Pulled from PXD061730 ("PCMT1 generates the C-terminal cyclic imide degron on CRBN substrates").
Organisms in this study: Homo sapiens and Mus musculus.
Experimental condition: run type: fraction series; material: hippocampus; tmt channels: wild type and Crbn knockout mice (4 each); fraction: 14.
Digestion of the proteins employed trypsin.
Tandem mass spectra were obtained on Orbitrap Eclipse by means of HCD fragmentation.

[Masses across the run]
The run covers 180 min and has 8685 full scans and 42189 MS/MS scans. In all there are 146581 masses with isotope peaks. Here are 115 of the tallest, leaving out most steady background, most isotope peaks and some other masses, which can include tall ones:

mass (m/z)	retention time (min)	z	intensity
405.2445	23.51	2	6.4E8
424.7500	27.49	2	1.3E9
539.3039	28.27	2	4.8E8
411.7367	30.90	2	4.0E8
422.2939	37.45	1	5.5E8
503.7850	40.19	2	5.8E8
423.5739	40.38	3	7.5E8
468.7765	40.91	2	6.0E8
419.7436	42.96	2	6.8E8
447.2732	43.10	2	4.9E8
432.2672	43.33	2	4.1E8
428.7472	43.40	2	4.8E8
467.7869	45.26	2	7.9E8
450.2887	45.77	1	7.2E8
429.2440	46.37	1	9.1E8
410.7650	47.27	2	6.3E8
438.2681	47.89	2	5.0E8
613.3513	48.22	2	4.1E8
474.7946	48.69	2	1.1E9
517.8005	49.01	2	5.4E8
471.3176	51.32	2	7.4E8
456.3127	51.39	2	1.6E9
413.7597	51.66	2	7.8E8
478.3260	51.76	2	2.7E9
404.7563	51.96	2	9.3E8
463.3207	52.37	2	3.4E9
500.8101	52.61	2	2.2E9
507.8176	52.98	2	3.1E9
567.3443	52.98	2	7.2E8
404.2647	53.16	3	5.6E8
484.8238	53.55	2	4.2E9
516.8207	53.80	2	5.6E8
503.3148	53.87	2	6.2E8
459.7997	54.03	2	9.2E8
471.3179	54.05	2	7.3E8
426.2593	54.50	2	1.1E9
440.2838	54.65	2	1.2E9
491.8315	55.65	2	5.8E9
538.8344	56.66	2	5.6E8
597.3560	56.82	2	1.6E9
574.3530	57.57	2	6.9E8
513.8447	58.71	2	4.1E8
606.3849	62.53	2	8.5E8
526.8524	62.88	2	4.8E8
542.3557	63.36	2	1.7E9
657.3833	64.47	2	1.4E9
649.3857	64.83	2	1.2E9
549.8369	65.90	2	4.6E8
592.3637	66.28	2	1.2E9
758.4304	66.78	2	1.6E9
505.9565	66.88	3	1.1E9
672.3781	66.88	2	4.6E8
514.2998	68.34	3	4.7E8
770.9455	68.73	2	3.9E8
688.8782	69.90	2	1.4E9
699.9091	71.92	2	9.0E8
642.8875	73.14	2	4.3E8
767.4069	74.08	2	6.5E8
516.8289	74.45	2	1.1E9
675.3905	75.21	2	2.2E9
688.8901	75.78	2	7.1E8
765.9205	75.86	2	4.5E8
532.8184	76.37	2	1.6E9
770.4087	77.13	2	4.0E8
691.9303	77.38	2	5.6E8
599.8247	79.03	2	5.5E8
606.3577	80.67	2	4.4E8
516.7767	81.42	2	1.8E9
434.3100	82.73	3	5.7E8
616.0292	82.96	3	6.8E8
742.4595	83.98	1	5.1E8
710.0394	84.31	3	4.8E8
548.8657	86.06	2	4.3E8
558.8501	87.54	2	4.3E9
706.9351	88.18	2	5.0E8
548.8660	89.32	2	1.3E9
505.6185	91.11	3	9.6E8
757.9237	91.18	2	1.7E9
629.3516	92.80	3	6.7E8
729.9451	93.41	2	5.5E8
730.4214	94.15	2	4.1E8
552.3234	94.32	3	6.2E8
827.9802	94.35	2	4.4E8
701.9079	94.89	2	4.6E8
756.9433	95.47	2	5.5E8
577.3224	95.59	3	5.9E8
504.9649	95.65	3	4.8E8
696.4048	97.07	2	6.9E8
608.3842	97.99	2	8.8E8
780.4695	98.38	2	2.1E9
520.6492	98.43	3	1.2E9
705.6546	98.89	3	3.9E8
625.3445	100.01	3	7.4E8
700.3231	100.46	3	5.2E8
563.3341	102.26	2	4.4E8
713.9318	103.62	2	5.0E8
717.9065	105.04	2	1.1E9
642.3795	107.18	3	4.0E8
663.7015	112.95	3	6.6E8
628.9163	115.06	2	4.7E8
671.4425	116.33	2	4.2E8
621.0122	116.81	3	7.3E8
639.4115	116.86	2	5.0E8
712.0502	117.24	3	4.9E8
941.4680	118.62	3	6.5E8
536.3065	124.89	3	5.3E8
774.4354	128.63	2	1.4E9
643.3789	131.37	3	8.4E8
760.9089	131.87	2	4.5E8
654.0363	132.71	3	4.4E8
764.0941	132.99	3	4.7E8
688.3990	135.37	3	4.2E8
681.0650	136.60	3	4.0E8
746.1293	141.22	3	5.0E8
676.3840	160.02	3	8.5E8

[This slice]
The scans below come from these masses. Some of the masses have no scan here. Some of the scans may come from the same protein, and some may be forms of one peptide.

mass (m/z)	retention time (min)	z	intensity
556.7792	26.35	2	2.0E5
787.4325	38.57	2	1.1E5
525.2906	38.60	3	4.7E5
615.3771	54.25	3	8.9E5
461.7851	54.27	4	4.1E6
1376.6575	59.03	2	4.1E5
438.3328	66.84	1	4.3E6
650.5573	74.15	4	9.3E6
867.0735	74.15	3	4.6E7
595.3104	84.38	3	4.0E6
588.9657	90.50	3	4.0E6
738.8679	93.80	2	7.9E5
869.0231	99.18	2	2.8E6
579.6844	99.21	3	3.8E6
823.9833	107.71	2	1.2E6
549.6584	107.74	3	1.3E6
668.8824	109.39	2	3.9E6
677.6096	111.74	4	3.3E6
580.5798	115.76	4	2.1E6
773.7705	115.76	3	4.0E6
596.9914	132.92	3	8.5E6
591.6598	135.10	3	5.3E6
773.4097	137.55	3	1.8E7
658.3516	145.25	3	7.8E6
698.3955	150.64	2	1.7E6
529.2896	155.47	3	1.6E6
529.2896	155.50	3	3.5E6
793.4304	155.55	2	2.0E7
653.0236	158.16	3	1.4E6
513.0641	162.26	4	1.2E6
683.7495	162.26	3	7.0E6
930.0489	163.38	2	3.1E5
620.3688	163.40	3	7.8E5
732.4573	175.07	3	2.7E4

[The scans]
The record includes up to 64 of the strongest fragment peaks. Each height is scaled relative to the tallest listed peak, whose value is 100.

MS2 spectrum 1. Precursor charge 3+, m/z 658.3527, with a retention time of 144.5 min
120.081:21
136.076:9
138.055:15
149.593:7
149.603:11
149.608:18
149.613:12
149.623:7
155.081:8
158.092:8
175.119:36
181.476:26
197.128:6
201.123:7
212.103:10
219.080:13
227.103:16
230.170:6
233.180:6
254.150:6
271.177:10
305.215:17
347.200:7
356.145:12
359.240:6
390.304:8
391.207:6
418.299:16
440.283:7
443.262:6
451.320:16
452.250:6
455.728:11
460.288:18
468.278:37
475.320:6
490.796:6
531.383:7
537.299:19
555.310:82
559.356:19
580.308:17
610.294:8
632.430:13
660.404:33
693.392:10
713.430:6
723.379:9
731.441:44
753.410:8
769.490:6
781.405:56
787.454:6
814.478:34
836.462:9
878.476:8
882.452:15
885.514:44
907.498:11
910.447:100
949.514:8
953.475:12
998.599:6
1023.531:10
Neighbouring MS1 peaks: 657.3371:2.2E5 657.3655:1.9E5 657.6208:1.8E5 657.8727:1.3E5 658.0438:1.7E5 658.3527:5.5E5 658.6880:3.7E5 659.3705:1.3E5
Leading candidate: (+304.21)-M(+15.99)QLMELAILNGTYR, probability 90%
Source protein: KH domain-containing RNA-binding protein QKI (Qki, Q9QYS9)
Fragment matches:
* 175.119 = y1
* 305.215 = tag ion
* 580.308 = b2
* 953.475 = b5
* 907.498 = y8
* 693.392 = b3
* 136.076 = immonium Y
* 836.462 = y7
* 723.379 = y6
* 610.294 = y5
* 158.092 = y1-NH3
* 452.250 = b1
Looks chimeric with: (+304.21)-YSPEEIAM(+15.99)ATVTALR [z=3] - y3 359.240, y4 460.288, b2 555.310, y5 559.356, y6 660.404, y7 731.441, b4 781.405, y8 878.476, b5 910.447, y9 949.514, b6 1023.531

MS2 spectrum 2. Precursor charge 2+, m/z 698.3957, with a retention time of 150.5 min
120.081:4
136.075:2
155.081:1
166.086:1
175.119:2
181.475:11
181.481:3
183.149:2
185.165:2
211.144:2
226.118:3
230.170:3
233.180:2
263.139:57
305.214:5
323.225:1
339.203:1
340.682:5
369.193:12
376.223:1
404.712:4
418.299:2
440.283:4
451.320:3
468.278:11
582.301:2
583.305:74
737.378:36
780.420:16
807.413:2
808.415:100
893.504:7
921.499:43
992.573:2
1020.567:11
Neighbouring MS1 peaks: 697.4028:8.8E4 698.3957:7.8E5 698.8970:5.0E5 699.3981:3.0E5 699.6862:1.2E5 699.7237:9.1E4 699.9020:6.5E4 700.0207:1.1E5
Leading candidate: (+304.21)-YDPGALVIPF, probability 99%
Source protein: Obg-like ATPase 1 (Ola1, Q9CZ30)
Fragment matches:
* 808.415 = b5
* 583.305 = b2
* 263.139 = y2
* 921.499 = b6
* 737.378 = b4
* 780.420 = a5
* 468.278 = b1
* 1020.567 = b7
* 893.504 = a6
* 305.214 = tag ion
* 440.283 = a1
* 120.081 = immonium F
* 226.118 = int(PGA)
* 211.144 = int(IP)
* 992.573 = a7
* 183.149 = int(IP-CO)
* 136.075 = immonium Y
* 376.223 = y3
* 166.086 = y1
* 339.203 = int(PGAL)
* 155.081 = int(PG)

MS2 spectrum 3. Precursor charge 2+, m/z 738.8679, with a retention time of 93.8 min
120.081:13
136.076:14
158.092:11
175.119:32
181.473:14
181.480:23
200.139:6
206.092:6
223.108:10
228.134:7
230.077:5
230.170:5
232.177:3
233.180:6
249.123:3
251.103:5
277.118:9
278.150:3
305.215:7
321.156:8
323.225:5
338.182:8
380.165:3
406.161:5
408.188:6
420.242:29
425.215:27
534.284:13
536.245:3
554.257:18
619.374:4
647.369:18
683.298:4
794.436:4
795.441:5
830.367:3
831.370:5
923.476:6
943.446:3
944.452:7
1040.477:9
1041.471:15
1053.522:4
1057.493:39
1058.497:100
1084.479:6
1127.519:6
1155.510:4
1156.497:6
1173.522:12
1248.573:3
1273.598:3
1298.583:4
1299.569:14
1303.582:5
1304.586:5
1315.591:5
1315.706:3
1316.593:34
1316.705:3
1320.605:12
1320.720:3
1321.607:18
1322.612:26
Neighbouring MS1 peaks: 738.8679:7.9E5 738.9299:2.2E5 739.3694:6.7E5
Leading candidate: (+304.21)-N(+0.98)NIFEESYR, probability 99%
Source protein: E3 ubiquitin-protein ligase NEDD4-like (Nedd4l, Q8CFI0)
Fragment matches:
* 1057.493 = y8
* 175.119 = y1
* 420.242 = b1
* 425.215 = y3
* 554.257 = y4
* 647.369 = b3
* 136.076 = immonium Y
* 534.284 = b2
* 120.081 = immonium F
* 158.092 = y1-NH3
* 1040.477 = y8-NH3
* 321.156 = y2-NH3
* 338.182 = y2
* 305.215 = tag ion
* 408.188 = y3-NH3
* 923.476 = b5
* 406.161 = int(FEE)
* 794.436 = b4
* 619.374 = a3
* 683.298 = y5
* 943.446 = y7
* 830.367 = y6
* 536.245 = y4-H2O

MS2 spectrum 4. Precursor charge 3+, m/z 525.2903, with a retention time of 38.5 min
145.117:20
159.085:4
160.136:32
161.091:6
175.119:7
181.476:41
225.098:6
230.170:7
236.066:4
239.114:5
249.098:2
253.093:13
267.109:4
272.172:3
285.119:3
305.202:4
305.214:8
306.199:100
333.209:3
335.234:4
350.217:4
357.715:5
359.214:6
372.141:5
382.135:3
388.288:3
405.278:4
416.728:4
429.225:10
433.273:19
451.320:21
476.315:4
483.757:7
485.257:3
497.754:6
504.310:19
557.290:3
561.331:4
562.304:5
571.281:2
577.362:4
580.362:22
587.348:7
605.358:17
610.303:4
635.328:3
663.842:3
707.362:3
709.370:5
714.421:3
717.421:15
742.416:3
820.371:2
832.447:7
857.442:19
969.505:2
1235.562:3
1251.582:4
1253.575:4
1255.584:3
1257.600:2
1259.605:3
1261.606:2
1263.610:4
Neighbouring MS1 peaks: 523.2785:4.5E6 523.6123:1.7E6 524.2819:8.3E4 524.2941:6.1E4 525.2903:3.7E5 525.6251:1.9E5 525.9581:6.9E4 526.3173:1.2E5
Leading candidate: (+304.21)-QATHDHEK(+304.21), probability 99%
Source protein: High mobility group protein 20A (Hmg20a, Q9DC33)
Fragment matches:
* 580.362 = y2
* 451.320 = y1
* 504.310 = b2
* 857.442 = b5
* 433.273 = b1
* 605.358 = b3
* 717.421 = y3
* 429.225 = b5 2+
* 305.214 = tag ion
* 832.447 = y4
* 587.348 = b3-H2O
* 497.754 = b6 2+
* 359.214 = y3 2+
* 476.315 = a2
* 416.728 = y4 2+
* 405.278 = a1
* 577.362 = a3
* 742.416 = b4
* 714.421 = a4
* 485.257 = y5 2+
* 382.135 = int(DHE)
* 969.505 = y5

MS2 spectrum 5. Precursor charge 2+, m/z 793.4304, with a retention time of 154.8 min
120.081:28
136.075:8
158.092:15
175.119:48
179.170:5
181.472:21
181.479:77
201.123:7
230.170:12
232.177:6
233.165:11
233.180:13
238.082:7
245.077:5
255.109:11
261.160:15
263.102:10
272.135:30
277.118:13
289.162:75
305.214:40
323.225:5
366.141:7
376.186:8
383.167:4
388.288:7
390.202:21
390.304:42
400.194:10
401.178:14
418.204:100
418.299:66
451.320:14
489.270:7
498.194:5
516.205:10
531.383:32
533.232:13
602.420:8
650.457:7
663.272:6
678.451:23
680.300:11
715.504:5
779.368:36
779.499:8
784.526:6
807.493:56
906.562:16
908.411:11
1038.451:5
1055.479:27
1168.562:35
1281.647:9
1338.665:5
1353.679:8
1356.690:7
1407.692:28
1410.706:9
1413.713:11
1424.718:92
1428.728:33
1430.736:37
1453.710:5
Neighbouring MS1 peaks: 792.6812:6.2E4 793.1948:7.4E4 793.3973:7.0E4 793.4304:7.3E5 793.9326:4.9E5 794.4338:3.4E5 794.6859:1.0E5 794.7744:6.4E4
Leading candidate: (+304.21)-LLFEVFDENR, probability 95%
Source protein: E3 ubiquitin-protein ligase NEDD4-like (Nedd4l, Q8CFI0) (or a close relative)
Fragment matches:
* 418.204 = y3
* 289.162 = y2
* 418.299 = b1
* 807.493 = b4
* 175.119 = y1
* 390.304 = a1
* 305.214 = tag ion
* 779.368 = y6
* 1168.562 = y9
* 531.383 = b2
* 272.135 = y2-NH3
* 120.081 = immonium F
* 1055.479 = y8
* 678.451 = b3
* 390.202 = int(LFE)
* 906.562 = b5
* 261.160 = int(LF)
* 158.092 = y1-NH3
* 401.178 = y3-NH3
* 533.232 = y4
* 277.118 = int(FE)
* 233.165 = int(LF-CO)
* 908.411 = y7
* 680.300 = y5
* 516.205 = y4-NH3
* 400.194 = y3-H2O
* 263.102 = int(FD)
* 779.499 = a4
* 376.186 = int(FEV)
* 489.270 = int(LFEV)
* 650.457 = a3
* 663.272 = y5-NH3
* 1038.451 = y8-NH3
* 245.077 = int(DE)

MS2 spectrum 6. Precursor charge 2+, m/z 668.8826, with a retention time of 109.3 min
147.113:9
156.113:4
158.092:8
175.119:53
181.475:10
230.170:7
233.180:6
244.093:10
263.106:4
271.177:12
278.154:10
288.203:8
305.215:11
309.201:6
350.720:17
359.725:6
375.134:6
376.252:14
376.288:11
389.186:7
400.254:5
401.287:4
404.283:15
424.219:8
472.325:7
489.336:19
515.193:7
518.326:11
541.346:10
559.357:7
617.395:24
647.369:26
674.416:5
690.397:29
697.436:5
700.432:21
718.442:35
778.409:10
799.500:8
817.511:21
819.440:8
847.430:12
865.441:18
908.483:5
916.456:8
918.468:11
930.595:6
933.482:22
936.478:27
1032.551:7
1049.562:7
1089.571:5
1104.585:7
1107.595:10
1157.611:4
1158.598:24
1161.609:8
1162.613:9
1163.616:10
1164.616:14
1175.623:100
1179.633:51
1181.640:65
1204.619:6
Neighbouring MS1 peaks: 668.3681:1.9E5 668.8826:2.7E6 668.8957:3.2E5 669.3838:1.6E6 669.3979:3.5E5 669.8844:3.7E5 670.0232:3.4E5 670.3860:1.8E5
Leading candidate: (+304.21)-VNEMSAILR, probability 99%
Source protein: BLOC-1-related complex subunit 5 (Borcs5, Q9D920)
Fragment matches:
* 175.119 = y1
* 690.397 = y6
* 936.478 = b6
* 647.369 = b3
* 933.482 = y8
* 865.441 = b5
* 404.283 = b1
* 271.177 = y2-NH3
* 847.430 = b5-H2O
* 376.288 = a1
* 518.326 = b2
* 305.215 = tag ion
* 918.468 = b6-H2O
* 541.346 = y5-H2O
* 778.409 = b4
* 288.203 = y2
* 916.456 = y8-NH3
* 158.092 = y1-NH3
* 819.440 = y7
* 559.357 = y5
* 1049.562 = b7
* 472.325 = y4
* 375.134 = int(NEM)
* 908.483 = a6
* 401.287 = y3

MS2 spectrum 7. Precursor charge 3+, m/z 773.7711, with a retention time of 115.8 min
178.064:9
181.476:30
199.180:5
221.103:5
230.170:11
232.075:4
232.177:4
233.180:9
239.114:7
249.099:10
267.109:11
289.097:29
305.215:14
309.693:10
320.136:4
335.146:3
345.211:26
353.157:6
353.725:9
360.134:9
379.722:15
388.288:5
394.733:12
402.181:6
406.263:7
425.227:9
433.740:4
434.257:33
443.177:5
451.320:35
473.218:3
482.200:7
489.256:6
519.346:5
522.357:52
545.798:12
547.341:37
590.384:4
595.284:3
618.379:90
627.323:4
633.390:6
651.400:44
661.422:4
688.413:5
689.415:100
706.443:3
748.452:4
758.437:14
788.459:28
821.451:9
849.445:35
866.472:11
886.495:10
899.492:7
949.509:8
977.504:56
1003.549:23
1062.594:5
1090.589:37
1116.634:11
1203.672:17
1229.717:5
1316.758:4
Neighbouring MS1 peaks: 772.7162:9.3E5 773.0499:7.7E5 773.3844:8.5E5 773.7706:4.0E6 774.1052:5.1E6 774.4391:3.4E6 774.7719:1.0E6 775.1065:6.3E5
Leading candidate: (+304.21)-ELAAC(+57.02)QLLISQHEAK(+304.21), probability 99%
Source protein: Kinesin heavy chain isoform 5C (Kif5c, P28738)
Fragment matches:
* 689.415 = b4
* 618.379 = b3
* 977.504 = b6
* 522.357 = y2
* 651.400 = y3
* 547.341 = b2
* 1090.589 = b7
* 451.320 = y1
* 849.445 = b5
* 434.257 = b1
* 289.097 = int(C(+57.02)Q)
* 788.459 = y4
* 1003.549 = y6
* 1203.672 = b8
* 305.215 = tag ion
* 394.733 = y4 2+
* 267.109 = int(HE)
* 1116.634 = y7
* 249.099 = int(HE-H2O)
* 821.451 = a5
* 360.134 = int(AC(+57.02)Q)
* 949.509 = a6
* 482.200 = int(SQHE)
* 406.263 = a1
* 239.114 = int(HE-CO)
* 353.157 = int(SQH)
* 402.181 = int(C(+57.02)QL)
* 633.390 = y3-H2O
* 1062.594 = a7
* 1229.717 = y8
* 519.346 = a2
* 1316.758 = b9
* 590.384 = a3
* 232.075 = int(AC(+57.02))
* 661.422 = a4
* 335.146 = int(SQH-H2O)
* 473.218 = int(AC(+57.02)QL)

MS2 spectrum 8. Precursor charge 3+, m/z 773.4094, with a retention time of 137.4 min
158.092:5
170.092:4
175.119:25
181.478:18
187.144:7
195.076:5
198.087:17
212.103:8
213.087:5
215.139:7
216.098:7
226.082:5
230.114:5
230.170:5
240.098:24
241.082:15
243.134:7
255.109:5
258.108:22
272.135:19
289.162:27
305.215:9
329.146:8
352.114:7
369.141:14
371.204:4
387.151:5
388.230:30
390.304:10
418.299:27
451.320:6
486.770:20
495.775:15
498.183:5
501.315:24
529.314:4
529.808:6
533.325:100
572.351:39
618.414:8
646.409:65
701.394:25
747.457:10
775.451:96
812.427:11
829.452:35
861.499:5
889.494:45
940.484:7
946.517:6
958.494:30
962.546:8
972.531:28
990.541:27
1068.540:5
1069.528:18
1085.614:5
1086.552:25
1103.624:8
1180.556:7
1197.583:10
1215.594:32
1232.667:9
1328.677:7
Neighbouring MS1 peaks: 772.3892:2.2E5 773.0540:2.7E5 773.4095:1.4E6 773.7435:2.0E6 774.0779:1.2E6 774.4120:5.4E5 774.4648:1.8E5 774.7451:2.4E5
Leading candidate: (+304.21)-IDLENTLEQEQEALVNR, probability 99%
Source protein: Coiled-coil domain-containing protein 6 (Ccdc6, D3YZP9)
Fragment matches:
* 533.325 = b2
* 775.451 = b4
* 646.409 = b3
* 889.494 = b5
* 572.351 = y5
* 829.452 = y7
* 1215.594 = y10
* 388.230 = y3
* 958.494 = y8
* 972.531 = b6-H2O
* 418.299 = b1
* 990.541 = b6
* 289.162 = y2
* 175.119 = y1
* 1086.552 = y9
* 701.394 = y6
* 501.315 = y4
* 240.098 = int(EQ-H2O)
* 258.108 = int(EQ)
* 272.135 = y2-NH3
* 1069.528 = y9-NH3
* 198.087 = int(NT-H2O)
* 369.141 = int(EQE-H2O)
* 812.427 = y7-NH3
* 747.457 = a4
* 390.304 = a1
* 1197.583 = y10-H2O
* 1232.667 = b8
* 305.215 = tag ion
* 329.146 = int(QEA)
* 618.414 = a3
* 1103.624 = b7
* 962.546 = a6
* 215.139 = int(TL)
* 1328.677 = y11
* 243.134 = int(LE)
* 187.144 = int(TL-CO)
* 216.098 = int(NT)
* 940.484 = y8-H2O
* 158.092 = y1-NH3
* 1068.540 = y9-H2O
* 387.151 = int(EQE)
* 230.114 = int(EQ-CO)
* 861.499 = a5
* 1085.614 = b7-H2O
* 371.204 = y3-NH3

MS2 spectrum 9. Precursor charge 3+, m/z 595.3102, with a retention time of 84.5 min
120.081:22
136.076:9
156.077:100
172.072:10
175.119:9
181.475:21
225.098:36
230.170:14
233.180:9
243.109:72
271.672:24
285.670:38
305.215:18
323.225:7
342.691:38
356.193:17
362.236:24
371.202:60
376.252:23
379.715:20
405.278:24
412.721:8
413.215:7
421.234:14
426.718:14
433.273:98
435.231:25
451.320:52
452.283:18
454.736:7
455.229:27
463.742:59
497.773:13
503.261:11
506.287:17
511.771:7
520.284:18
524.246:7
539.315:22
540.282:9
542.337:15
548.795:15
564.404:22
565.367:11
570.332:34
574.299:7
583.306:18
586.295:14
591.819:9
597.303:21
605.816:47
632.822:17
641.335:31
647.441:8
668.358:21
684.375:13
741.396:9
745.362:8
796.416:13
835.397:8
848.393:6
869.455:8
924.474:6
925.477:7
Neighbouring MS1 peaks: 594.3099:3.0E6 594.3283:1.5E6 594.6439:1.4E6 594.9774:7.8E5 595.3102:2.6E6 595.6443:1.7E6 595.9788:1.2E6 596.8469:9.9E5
Leading candidate: (+304.21)-GAHNGQGLGNAFLSH, probability 99%
Source protein: Obg-like ATPase 1 (Ola1, Q9CZ30)
Fragment matches:
* 156.077 = y1
* 433.273 = b2
* 243.109 = y2
* 371.202 = b5 2+
* 463.742 = b7 2+
* 605.816 = b10 2+
* 342.691 = b4 2+
* 285.670 = b3 2+
* 225.098 = y2-H2O
* 570.332 = b3
* 641.335 = b11 2+
* 455.229 = b7-NH3 2+
* 435.231 = b6 2+
* 405.278 = a2
* 362.236 = b1
* 120.081 = immonium F
* 597.303 = b10-NH3 2+
* 305.215 = tag ion
* 520.284 = b8 2+
* 356.193 = y3
* 632.822 = b11-NH3 2+
* 548.795 = b9 2+
* 542.337 = a3
* 426.718 = b6-NH3 2+
* 684.375 = b4
* 503.261 = y4
* 172.072 = int(NG)
* 540.282 = b9-NH3 2+
* 741.396 = b5
* 745.362 = y7
* 869.455 = b6
* 454.736 = b7-H2O 2+
* 574.299 = y5
* 511.771 = b8-NH3 2+

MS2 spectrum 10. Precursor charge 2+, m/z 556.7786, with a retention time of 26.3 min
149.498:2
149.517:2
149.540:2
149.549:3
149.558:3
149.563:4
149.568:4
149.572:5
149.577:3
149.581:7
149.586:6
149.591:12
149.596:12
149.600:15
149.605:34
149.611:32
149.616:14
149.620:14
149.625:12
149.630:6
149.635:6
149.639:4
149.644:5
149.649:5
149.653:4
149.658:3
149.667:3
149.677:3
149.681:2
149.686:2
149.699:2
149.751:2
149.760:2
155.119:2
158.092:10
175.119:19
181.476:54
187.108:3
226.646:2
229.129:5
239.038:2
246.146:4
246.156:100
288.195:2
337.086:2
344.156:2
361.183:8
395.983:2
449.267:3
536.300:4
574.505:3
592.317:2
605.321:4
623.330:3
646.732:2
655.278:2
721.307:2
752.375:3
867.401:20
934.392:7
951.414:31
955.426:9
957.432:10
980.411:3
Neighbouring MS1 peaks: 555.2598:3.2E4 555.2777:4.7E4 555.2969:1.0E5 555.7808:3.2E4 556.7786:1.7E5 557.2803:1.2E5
Leading candidate: (+304.21)-SGSSEDAR, probability 99%
Source protein: Cysteine protease ATG4D (Atg4d, Q8BGV9)
Fragment matches:
* 246.156 = y2
* 867.401 = b6
* 175.119 = y1
* 158.092 = y1-NH3
* 361.183 = y3
* 229.129 = y2-NH3
* 605.321 = b4-H2O
* 536.300 = b3
* 623.330 = b4
* 752.375 = b5
* 449.267 = b2
* 344.156 = y3-NH3
* 721.307 = y7

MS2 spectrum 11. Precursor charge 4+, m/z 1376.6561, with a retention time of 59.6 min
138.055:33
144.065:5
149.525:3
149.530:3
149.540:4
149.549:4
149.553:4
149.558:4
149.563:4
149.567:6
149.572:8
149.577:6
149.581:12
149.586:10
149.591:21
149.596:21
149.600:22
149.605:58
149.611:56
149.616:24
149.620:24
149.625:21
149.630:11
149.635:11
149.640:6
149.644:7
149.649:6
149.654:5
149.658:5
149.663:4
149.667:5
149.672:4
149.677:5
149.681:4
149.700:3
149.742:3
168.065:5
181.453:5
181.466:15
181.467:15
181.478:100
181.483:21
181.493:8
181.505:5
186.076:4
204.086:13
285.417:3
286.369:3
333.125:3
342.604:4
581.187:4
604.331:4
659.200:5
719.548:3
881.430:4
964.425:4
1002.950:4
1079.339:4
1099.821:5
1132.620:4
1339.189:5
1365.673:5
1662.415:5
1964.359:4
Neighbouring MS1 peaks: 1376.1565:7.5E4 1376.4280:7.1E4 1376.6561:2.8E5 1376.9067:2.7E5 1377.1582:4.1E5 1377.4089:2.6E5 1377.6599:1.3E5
Leading candidate: unassigned

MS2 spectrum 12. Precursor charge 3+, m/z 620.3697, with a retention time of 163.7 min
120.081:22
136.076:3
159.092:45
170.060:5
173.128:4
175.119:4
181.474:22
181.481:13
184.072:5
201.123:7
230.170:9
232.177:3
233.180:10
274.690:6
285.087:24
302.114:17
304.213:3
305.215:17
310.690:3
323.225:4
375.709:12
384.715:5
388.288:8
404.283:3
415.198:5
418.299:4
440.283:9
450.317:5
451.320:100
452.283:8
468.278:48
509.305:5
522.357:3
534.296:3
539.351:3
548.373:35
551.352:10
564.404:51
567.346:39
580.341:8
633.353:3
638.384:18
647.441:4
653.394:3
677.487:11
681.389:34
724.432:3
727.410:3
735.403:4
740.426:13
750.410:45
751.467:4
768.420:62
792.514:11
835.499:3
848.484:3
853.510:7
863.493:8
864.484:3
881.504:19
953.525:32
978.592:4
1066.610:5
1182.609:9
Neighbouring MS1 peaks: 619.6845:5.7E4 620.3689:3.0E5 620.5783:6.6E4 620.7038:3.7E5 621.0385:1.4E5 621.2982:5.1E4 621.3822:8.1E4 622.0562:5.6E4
Leading candidate: (+304.21)-YVNSIWDLLK(+304.21), probability 99%
Source protein: Cullin-3 (Cul3, Q9JLV5)
Fragment matches:
* 451.320 = y1
* 768.420 = b4
* 564.404 = y2
* 468.278 = b1
* 750.410 = b4-H2O
* 159.092 = immonium W
* 567.346 = b2
* 681.389 = b3
* 881.504 = b5
* 305.215 = tag ion
* 302.114 = int(WD)
* 740.426 = a4
* 792.514 = y4
* 677.487 = y3
* 440.283 = a1
* 1182.609 = b7
* 863.493 = b5-H2O
* 853.510 = a5
* 201.123 = int(SI)
* 415.198 = int(IWD)
* 173.128 = int(SI-CO)
* 978.592 = y5
* 539.351 = a2
* 136.076 = immonium Y
* 653.394 = a3
* 864.484 = b5-NH3

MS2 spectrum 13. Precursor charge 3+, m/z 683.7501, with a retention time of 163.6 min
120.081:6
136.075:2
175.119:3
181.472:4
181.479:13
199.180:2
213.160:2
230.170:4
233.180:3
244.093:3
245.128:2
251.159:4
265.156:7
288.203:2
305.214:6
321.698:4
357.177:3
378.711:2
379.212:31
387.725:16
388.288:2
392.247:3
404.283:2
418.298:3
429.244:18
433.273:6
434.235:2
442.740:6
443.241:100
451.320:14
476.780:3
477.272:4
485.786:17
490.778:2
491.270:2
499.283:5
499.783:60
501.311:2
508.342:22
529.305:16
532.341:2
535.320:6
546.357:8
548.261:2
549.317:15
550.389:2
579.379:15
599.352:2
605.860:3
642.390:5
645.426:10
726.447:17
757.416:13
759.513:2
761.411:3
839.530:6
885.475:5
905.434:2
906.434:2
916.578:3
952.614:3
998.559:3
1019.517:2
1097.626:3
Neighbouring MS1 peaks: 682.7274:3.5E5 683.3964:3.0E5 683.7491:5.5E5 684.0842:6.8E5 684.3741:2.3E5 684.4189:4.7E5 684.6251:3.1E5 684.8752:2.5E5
Leading candidate: (+304.21)-SHIDQLVLIFAGK(+304.21), probability 99%
Source protein: Ubiquilin-1 (Ubqln1, Q8R317)
Fragment matches:
* 443.241 = b5 2+
* 499.783 = b6 2+
* 379.212 = b4 2+
* 508.342 = y2
* 726.447 = y4
* 529.305 = b2
* 579.379 = y3
* 549.317 = b7 2+
* 451.320 = y1
* 757.416 = b4
* 265.156 = b2 2+
* 120.081 = immonium F
* 305.214 = tag ion
* 839.530 = y5
* 642.390 = b3
* 885.475 = b5
* 321.698 = b3 2+
* 998.559 = b6
* 244.093 = int(DQ)
* 952.614 = y6
* 392.247 = b1
* 357.177 = int(IDQ)
* 605.860 = b8 2+
* 1097.626 = b7
* 491.270 = b6-NH3 2+
* 501.311 = a2
* 434.235 = b5-H2O 2+
* 490.778 = b6-H2O 2+
* 213.160 = int(LV)

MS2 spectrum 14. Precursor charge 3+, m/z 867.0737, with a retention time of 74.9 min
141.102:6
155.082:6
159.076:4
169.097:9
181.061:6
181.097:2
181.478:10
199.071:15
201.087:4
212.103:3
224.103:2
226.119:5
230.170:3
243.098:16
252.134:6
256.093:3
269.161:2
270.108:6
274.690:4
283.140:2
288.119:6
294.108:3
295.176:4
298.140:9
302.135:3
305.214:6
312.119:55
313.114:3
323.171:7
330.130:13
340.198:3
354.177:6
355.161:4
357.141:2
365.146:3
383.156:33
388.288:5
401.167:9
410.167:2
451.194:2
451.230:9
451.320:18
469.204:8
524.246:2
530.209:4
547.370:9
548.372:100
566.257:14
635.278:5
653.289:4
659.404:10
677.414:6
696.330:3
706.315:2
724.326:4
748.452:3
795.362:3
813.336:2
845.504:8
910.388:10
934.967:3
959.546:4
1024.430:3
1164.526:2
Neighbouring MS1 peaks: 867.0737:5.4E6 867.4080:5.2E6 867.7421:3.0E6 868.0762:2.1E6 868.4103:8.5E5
Leading candidate: (+42.01)-AESAESGGPPGAQDSAADGGPAEPK(+304.21), probability 90%
Source protein: Ubiquilin-1 (Ubqln1, Q8R317)
Fragment matches:
* 548.372 = y2
* 312.119 = b3-H2O
* 383.156 = b4-H2O
* 451.320 = y1
* 243.098 = b2
* 566.257 = int(PPGAQD)
* 330.130 = b3
* 659.404 = y3-H2O
* 169.097 = int(PA)
* 451.230 = int(PPGAQ)
* 401.167 = b4
* 298.140 = int(PAE)
* 845.504 = y5
* 469.204 = int(PGAQD)
* 323.171 = int(PPGA)
* 288.119 = int(ESA)
* 141.102 = int(PA-CO)
* 252.134 = int(GPP)
* 677.414 = y3
* 270.108 = int(ESA-H2O)
* 305.214 = tag ion
* 354.177 = int(PGAQ)
* 155.082 = int(GP)
* 226.119 = int(PGA)
* 201.087 = int(AE)
* 159.076 = int(SA)
* 530.209 = b5
* 959.546 = y7
* 355.161 = int(GPAE)
* 274.690 = y2 2+
* 212.103 = int(GGP)
* 302.135 = a3
* 748.452 = y4
* 934.967 = y17 2+
* 283.140 = int(GGPA)

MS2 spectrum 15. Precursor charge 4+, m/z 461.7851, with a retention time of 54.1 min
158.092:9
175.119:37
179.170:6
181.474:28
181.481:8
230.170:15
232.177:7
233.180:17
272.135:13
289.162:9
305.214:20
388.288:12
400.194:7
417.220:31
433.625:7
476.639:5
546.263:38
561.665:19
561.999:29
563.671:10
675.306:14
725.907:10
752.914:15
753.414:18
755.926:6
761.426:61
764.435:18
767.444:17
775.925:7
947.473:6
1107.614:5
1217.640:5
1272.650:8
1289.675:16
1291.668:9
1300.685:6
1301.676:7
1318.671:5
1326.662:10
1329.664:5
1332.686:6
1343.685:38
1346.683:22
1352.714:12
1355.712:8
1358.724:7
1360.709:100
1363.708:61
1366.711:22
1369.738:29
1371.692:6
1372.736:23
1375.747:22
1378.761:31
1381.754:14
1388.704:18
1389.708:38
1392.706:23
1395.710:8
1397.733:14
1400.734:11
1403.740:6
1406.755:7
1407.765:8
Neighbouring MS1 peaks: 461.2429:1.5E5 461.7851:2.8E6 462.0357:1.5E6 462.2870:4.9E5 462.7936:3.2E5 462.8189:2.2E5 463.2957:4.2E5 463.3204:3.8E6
Leading candidate: (+304.21)-K(+304.21)K(+304.21)EEQNR, probability 99%
Source protein: KH domain-containing RNA-binding protein QKI (Qki, Q9QYS9)
Fragment matches:
* 546.263 = y4
* 175.119 = y1
* 417.220 = y3
* 305.214 = tag ion
* 675.306 = y5
* 272.135 = y2-NH3
* 289.162 = y2
* 158.092 = y1-NH3
* 400.194 = y3-NH3
* 433.625 = b3 3+
* 476.639 = b4 3+
* 1107.614 = y6

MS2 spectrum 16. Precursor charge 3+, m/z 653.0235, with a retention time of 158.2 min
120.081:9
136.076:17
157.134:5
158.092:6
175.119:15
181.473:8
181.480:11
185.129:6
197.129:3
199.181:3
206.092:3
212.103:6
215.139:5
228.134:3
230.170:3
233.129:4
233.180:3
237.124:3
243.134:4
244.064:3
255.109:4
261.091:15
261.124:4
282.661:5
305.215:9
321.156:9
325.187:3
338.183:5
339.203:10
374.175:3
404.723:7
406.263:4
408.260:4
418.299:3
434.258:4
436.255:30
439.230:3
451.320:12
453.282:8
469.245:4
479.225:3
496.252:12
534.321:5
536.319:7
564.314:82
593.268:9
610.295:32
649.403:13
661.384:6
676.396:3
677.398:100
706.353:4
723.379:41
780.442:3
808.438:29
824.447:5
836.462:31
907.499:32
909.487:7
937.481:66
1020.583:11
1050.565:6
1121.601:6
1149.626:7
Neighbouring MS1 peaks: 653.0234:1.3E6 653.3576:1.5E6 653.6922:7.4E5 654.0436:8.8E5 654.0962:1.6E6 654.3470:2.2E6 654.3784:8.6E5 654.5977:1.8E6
Against scan 1, this peptide measures about 15.99 Da lighter. Shared peaks include scan 1's y1, y5, y6, y7 and y8. Shifted by that mass: scan 1's b1 to 436.255, b2 to 564.314, b3 to 677.398, b5 to 937.481.
Leading candidate: (+304.21)-MQLMELAILNGTYR, probability 99%
Source protein: KH domain-containing RNA-binding protein QKI (Qki, Q9QYS9)
Fragment matches:
* 677.398 = b3
* 564.314 = b2
* 937.481 = b5
* 723.379 = y6
* 610.295 = y5
* 907.499 = y8
* 836.462 = y7
* 436.255 = b1
* 808.438 = b4
* 136.076 = immonium Y
* 175.119 = y1
* 261.091 = int(ME)
* 649.403 = a3
* 496.252 = y4
* 1020.583 = y9
* 321.156 = y2-NH3
* 593.268 = y5-NH3
* 305.215 = tag ion
* 1149.626 = y10
* 909.487 = a5
* 536.319 = a2
* 1050.565 = b6
* 185.129 = int(LA)
* 158.092 = y1-NH3
* 1121.601 = b7
* 338.183 = y2
* 157.134 = int(LA-CO)
* 215.139 = int(EL-CO)
* 706.353 = y6-NH3
* 408.260 = a1
* 243.134 = int(EL)
* 374.175 = int(LME)
* 439.230 = y3
* 479.225 = y4-NH3
* 228.134 = int(LN)
* 780.442 = a4

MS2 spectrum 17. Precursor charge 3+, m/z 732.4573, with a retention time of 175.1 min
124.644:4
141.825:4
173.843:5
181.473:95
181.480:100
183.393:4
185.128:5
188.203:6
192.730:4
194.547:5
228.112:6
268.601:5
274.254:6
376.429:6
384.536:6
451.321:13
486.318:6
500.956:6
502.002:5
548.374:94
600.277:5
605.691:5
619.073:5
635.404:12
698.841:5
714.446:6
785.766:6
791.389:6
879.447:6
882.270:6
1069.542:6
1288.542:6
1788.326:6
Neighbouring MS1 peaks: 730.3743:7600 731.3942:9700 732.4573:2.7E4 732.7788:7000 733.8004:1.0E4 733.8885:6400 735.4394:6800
Leading candidate: unidentified

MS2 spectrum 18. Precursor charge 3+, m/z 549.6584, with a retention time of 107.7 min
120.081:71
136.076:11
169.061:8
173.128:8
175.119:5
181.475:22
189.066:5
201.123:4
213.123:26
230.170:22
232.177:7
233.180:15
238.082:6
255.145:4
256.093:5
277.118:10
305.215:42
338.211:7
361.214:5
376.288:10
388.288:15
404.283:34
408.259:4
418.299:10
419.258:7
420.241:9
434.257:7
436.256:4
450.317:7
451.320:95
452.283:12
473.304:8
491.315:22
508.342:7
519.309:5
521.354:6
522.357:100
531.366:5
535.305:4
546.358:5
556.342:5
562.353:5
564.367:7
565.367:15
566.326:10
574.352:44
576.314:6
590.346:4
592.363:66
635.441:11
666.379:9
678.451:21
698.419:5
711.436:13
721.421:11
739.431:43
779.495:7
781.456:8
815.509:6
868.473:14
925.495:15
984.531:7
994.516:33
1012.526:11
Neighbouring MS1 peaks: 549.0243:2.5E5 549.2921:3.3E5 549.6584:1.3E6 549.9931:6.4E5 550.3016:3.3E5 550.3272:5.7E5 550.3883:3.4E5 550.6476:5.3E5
Leading candidate: (+304.21)-VSTFEGSLAK(+304.21), probability 99%
Source protein: FERM and PDZ domain-containing protein 3 (FRMPD3, Q5JV73, Homo sapiens)
Fragment matches:
* 522.357 = y2
* 451.320 = y1
* 120.081 = immonium F
* 592.363 = b3
* 574.352 = b3-H2O
* 739.431 = b4
* 305.215 = tag ion
* 404.283 = b1
* 994.516 = b7-H2O
* 491.315 = b2
* 925.495 = b6
* 868.473 = b5
* 711.436 = a4
* 635.441 = y3
* 721.421 = b4-H2O
* 1012.526 = b7
* 277.118 = int(FE)
* 376.288 = a1
* 473.304 = b2-H2O
* 173.128 = int(SL-CO)
* 984.531 = a7
* 564.367 = a3
* 779.495 = y5
* 201.123 = int(SL)

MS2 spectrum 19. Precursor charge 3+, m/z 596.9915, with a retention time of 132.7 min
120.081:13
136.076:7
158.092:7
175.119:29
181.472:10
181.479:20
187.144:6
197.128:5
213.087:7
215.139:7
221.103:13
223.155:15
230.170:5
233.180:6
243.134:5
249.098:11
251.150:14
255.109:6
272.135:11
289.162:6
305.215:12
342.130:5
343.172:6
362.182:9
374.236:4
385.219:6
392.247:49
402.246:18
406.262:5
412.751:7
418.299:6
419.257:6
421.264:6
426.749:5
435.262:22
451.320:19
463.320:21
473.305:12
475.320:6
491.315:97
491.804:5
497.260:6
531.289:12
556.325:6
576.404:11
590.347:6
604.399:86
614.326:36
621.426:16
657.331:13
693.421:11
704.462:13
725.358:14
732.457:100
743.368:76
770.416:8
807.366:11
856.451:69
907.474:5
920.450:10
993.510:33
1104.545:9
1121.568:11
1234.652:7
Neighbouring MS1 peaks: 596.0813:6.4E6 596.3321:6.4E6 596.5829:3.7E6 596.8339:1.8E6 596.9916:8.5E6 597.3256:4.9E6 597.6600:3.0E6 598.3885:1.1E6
Leading candidate: (+304.21)-SVLQHLEM(+15.99)ELNR, probability 99%
Source protein: Kinesin heavy chain isoform 5C (Kif5c, P28738)
Fragment matches:
* 732.457 = b4
* 491.315 = b2
* 604.399 = b3
* 743.368 = y6-CH4SO
* 856.451 = y7-CH4SO
* 392.247 = b1
* 614.326 = y5-CH4SO
* 993.510 = y8-CH4SO
* 175.119 = y1
* 435.262 = b5 2+
* 463.320 = a2
* 402.246 = y3
* 223.155 = int(HL-CO)
* 251.150 = int(HL)
* 704.462 = a4
* 305.215 = tag ion
* 531.289 = y4
* 473.305 = b2-H2O
* 272.135 = y2-NH3
* 576.404 = a3
* 807.366 = y6
* 1121.568 = y9-CH4SO
* 920.450 = y7
* 1234.652 = y10-CH4SO
* 215.139 = int(LE-CO)
* 158.092 = y1-NH3
* 289.162 = y2
* 556.325 = b7 2+
* 385.219 = y3-NH3
* 491.804 = b6 2+
* 426.749 = b5-NH3 2+
* 243.134 = int(LE)

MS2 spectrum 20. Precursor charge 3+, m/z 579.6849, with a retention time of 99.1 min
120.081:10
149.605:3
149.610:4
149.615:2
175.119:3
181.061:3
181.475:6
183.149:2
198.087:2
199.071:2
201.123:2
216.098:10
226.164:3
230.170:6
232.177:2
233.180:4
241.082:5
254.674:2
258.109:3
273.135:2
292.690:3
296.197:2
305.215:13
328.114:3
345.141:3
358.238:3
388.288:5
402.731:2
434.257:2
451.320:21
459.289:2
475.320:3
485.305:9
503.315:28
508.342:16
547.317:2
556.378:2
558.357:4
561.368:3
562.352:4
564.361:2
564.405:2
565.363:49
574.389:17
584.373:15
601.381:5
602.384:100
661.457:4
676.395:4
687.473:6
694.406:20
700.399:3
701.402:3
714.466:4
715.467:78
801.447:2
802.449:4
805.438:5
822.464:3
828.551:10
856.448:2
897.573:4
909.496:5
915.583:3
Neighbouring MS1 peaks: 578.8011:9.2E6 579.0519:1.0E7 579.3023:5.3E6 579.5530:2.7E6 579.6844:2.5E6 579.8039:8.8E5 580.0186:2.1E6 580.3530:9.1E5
Leading candidate: (+304.21)-PTVIISQEGGK(+304.21), probability 99%
Source protein: Fatty acid-binding protein, brain (Fabp7, P51880)
Fragment matches:
* 602.384 = b3
* 715.467 = b4
* 565.363 = y3
* 503.315 = b2
* 451.320 = y1
* 694.406 = y4
* 574.389 = a3
* 508.342 = y2
* 584.373 = b3-H2O
* 305.215 = tag ion
* 216.098 = int(SQ)
* 828.551 = b5
* 485.305 = b2-H2O
* 687.473 = a4
* 805.438 = y5-NH3
* 909.496 = y6
* 676.395 = y4-H2O
* 897.573 = b6-H2O
* 258.109 = int(QE)
* 475.320 = a2
* 226.164 = y1 2+
* 345.141 = int(SQE)
* 822.464 = y5
* 915.583 = b6
* 254.674 = y2 2+
* 201.123 = int(TV)
* 402.731 = y5-H2O 2+
* 198.087 = int(SQ-H2O)

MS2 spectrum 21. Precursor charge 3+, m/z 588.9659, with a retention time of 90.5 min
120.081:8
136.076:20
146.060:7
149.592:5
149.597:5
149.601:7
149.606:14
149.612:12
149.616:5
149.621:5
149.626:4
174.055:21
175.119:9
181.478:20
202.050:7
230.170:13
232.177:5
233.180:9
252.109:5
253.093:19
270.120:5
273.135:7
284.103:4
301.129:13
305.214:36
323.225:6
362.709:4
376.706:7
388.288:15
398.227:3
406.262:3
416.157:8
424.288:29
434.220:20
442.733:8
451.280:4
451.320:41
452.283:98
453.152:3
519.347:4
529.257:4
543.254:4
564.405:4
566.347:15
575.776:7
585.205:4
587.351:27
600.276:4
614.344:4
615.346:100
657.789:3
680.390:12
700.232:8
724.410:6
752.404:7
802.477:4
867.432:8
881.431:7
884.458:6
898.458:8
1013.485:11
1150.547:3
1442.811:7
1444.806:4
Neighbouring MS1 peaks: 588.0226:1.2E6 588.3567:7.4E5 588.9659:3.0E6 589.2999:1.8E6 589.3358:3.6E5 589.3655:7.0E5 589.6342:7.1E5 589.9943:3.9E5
Leading candidate: (+304.21)-FYHDW(+31.99)NDK(+304.21), probability 90%
Source protein: Obg-like ATPase 1 (Ola1, Q9CZ30)
Fragment matches:
* 615.346 = b2
* 452.283 = b1
* 451.320 = y1
* 305.214 = tag ion
* 424.288 = a1
* 587.351 = a2
* 136.076 = immonium Y
* 434.220 = b4 2+
* 253.093 = int(HD)
* 566.347 = y2
* 301.129 = int(YH)
* 680.390 = y3
* 1013.485 = y5
* 867.432 = b4
* 416.157 = int(YHD)
* 120.081 = immonium F
* 898.458 = y4
* 752.404 = b3
* 575.776 = y6 2+
* 376.706 = b3 2+
* 273.135 = int(YH-CO)
* 881.431 = y4-NH3
* 724.410 = a3
* 585.205 = int(HDW(+31.99)N)
* 543.254 = b5 2+
* 600.276 = b6 2+
* 1150.547 = y6
* 657.789 = b7 2+

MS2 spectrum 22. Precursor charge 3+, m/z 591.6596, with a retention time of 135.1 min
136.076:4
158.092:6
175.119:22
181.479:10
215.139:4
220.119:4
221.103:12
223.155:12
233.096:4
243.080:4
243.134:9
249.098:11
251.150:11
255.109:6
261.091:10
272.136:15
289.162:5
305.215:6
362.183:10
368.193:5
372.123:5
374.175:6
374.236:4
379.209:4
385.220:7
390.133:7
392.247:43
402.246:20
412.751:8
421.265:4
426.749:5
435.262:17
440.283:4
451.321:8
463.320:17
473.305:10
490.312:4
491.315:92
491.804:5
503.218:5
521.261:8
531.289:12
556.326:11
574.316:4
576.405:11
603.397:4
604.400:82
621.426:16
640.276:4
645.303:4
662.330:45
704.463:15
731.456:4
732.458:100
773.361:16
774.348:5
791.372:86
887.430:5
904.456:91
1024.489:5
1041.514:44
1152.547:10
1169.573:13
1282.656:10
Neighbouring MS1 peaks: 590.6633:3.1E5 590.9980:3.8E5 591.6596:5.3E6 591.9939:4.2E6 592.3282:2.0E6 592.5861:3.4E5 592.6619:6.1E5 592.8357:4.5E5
Relative to scan 19, the neutral mass is about 16.00 Da lighter. Shared peaks include scan 19's b4, b5 2+, b6 2+, b7 2+, y1, y2, y3 and y4. Shifted by that mass: that scan's y6 to 791.372, y7 to 904.456.
Leading candidate: (+304.21)-SVLQHLEMELNR, probability 99%
Source protein: Kinesin heavy chain isoform 5C (Kif5c, P28738)
Fragment matches:
* 732.458 = b4
* 491.315 = b2
* 904.456 = y7
* 791.372 = y6
* 604.400 = b3
* 662.330 = y5
* 1041.514 = y8
* 392.247 = b1
* 175.119 = y1
* 402.246 = y3
* 435.262 = b5 2+
* 463.320 = a2
* 773.361 = y6-H2O
* 704.463 = a4
* 272.136 = y2-NH3
* 1169.573 = y9
* 223.155 = int(HL-CO)
* 531.289 = y4
* 556.326 = b7 2+
* 251.150 = int(HL)
* 576.405 = a3
* 1152.547 = y9-NH3
* 1282.656 = y10
* 473.305 = b2-H2O
* 261.091 = int(EM)
* 243.134 = int(LE)
* 521.261 = y8 2+
* 385.220 = y3-NH3
* 390.133 = int(EME)
* 374.175 = int(LEM)
* 305.215 = tag ion
* 158.092 = y1-NH3
* 289.162 = y2
* 491.804 = b6 2+
* 372.123 = int(EME-H2O)
* 887.430 = y7-NH3
* 774.348 = y6-NH3
* 426.749 = b5-NH3 2+
* 503.218 = int(LEME)
* 1024.489 = y8-NH3
* 379.209 = int(LQH)
* 233.096 = int(EM-CO)
* 243.080 = int(EM-H2O)
* 645.303 = y5-NH3
* 215.139 = int(LE-CO)

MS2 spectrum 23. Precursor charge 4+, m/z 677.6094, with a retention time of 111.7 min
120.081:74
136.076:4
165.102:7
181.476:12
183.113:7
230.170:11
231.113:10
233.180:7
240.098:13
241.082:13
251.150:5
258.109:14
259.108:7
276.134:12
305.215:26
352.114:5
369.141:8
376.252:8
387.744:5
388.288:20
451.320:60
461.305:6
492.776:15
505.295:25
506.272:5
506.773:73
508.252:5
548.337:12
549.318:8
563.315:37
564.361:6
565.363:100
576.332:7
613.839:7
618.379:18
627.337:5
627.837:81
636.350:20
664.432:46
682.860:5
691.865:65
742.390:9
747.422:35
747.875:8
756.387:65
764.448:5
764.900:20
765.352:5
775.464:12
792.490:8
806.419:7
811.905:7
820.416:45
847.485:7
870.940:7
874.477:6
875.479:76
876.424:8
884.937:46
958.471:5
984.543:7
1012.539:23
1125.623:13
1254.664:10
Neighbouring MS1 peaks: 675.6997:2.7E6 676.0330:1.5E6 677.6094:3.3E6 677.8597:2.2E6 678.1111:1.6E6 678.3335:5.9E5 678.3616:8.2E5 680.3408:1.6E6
Leading candidate: (+304.21)-AELEQHLEQEQEFQVNK(+304.21), probability 99%
Source protein: Coiled-coil domain-containing protein 6 (Ccdc6, D3YZP9)
Fragment matches:
* 565.363 = y2
* 627.837 = b8 2+
* 875.479 = b5
* 120.081 = immonium F
* 506.773 = b6 2+
* 756.387 = b10 2+
* 691.865 = b9 2+
* 451.320 = y1
* 664.432 = y3
* 884.937 = b12 2+
* 820.416 = b11 2+
* 563.315 = b7 2+
* 747.422 = b4
* 305.215 = tag ion
* 505.295 = b2
* 1012.539 = b6
* 618.379 = b3
* 258.109 = int(EQ)
* 1125.623 = b7
* 240.098 = int(EQ-H2O)
* 775.464 = y4-NH3
* 548.337 = y2-NH3
* 276.134 = int(FQ)
* 1254.664 = b8
* 876.424 = b12-NH3 2+
* 376.252 = b1
* 792.490 = y4
* 747.875 = b10-NH3 2+
* 847.485 = a5
* 811.905 = b11-NH3 2+
* 984.543 = a6
* 251.150 = int(HL)
* 508.252 = int(LEQH)
* 682.860 = b9-H2O 2+
* 958.471 = b13 2+

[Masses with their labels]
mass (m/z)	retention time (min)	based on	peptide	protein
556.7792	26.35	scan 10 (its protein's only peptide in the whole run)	(+304.21)-SGSSEDAR	Atg4d (rests on one peptide)
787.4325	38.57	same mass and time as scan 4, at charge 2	(+304.21)-QATHDHEK(+304.21)	Hmg20a
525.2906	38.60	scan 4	(+304.21)-QATHDHEK(+304.21)	Hmg20a
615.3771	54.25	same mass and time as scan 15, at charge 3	(+304.21)-K(+304.21)K(+304.21)EEQNR	Qki
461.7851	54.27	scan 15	(+304.21)-K(+304.21)K(+304.21)EEQNR	Qki
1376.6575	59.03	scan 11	unassigned	-
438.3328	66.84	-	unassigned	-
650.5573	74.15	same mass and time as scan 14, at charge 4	(+42.01)-AESAESGGPPGAQDSAADGGPAEPK(+304.21)	Ubqln1
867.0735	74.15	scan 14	(+42.01)-AESAESGGPPGAQDSAADGGPAEPK(+304.21)	Ubqln1
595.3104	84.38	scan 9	(+304.21)-GAHNGQGLGNAFLSH	Ola1
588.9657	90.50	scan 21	(+304.21)-FYHDW(+31.99)NDK(+304.21)	Ola1
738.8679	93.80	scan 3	(+304.21)-N(+0.98)NIFEESYR	Nedd4l
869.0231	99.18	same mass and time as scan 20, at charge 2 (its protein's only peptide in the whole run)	(+304.21)-PTVIISQEGGK(+304.21)	Fabp7 (rests on one peptide)
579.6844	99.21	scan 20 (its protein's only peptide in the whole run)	(+304.21)-PTVIISQEGGK(+304.21)	Fabp7 (rests on one peptide)
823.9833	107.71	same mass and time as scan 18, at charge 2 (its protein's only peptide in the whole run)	(+304.21)-VSTFEGSLAK(+304.21)	FRMPD3 (rests on one peptide)
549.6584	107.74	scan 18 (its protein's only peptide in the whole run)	(+304.21)-VSTFEGSLAK(+304.21)	FRMPD3 (rests on one peptide)
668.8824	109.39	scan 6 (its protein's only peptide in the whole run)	(+304.21)-VNEMSAILR	Borcs5 (rests on one peptide)
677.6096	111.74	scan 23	(+304.21)-AELEQHLEQEQEFQVNK(+304.21)	Ccdc6
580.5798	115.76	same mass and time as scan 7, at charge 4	(+304.21)-ELAAC(+57.02)QLLISQHEAK(+304.21)	Kif5c
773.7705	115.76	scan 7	(+304.21)-ELAAC(+57.02)QLLISQHEAK(+304.21)	Kif5c
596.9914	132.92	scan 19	(+304.21)-SVLQHLEM(+15.99)ELNR	Kif5c
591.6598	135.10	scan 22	(+304.21)-SVLQHLEMELNR	Kif5c
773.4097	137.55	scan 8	(+304.21)-IDLENTLEQEQEALVNR	Ccdc6
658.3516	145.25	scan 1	(+304.21)-M(+15.99)QLMELAILNGTYR	Qki
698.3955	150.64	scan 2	(+304.21)-YDPGALVIPF	Ola1
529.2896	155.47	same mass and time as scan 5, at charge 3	(+304.21)-LLFEVFDENR	Nedd4l (or a close relative)
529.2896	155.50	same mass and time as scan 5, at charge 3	(+304.21)-LLFEVFDENR	Nedd4l (or a close relative)
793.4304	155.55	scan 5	(+304.21)-LLFEVFDENR	Nedd4l (or a close relative)
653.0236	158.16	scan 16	(+304.21)-MQLMELAILNGTYR	Qki
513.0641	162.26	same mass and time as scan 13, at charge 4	(+304.21)-SHIDQLVLIFAGK(+304.21)	Ubqln1
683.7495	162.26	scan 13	(+304.21)-SHIDQLVLIFAGK(+304.21)	Ubqln1
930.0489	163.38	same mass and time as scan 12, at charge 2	(+304.21)-YVNSIWDLLK(+304.21)	Cul3
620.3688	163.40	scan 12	(+304.21)-YVNSIWDLLK(+304.21)	Cul3
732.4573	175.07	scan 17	unassigned	-

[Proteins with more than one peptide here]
- Scans 1, 15 and 16: 2 peptides of KH domain-containing RNA-binding protein QKI (Qki, Q9QYS9). These scans cover residues 133-139 and 192-205 of its 341 residues.
- Scans 2, 9 and 21: 3 peptides of Obg-like ATPase 1 (Ola1, Q9CZ30). These scans cover residues 99-113, 202-209 and 254-263 of its 396 residues.
- Scans 3 and 5: 2 peptides of E3 ubiquitin-protein ligase NEDD4-like (Nedd4l, Q8CFI0). These scans cover residues 117-126 and 654-662 of its 1004 residues. 1 of the peptides could also come from a close relative.
- Scans 7, 19 and 22: 2 peptides of Kinesin heavy chain isoform 5C (Kif5c, P28738). These scans cover residues 358-369 and 624-638 of its 956 residues.
- Scans 8 and 23: 2 peptides of Coiled-coil domain-containing protein 6 (Ccdc6, D3YZP9). These scans cover residues 150-166 and 193-209 of its 469 residues.
- Scans 13 and 14: 2 peptides of Ubiquilin-1 (Ubqln1, Q8R317). These scans cover residues 2-26 and 62-74 of its 582 residues.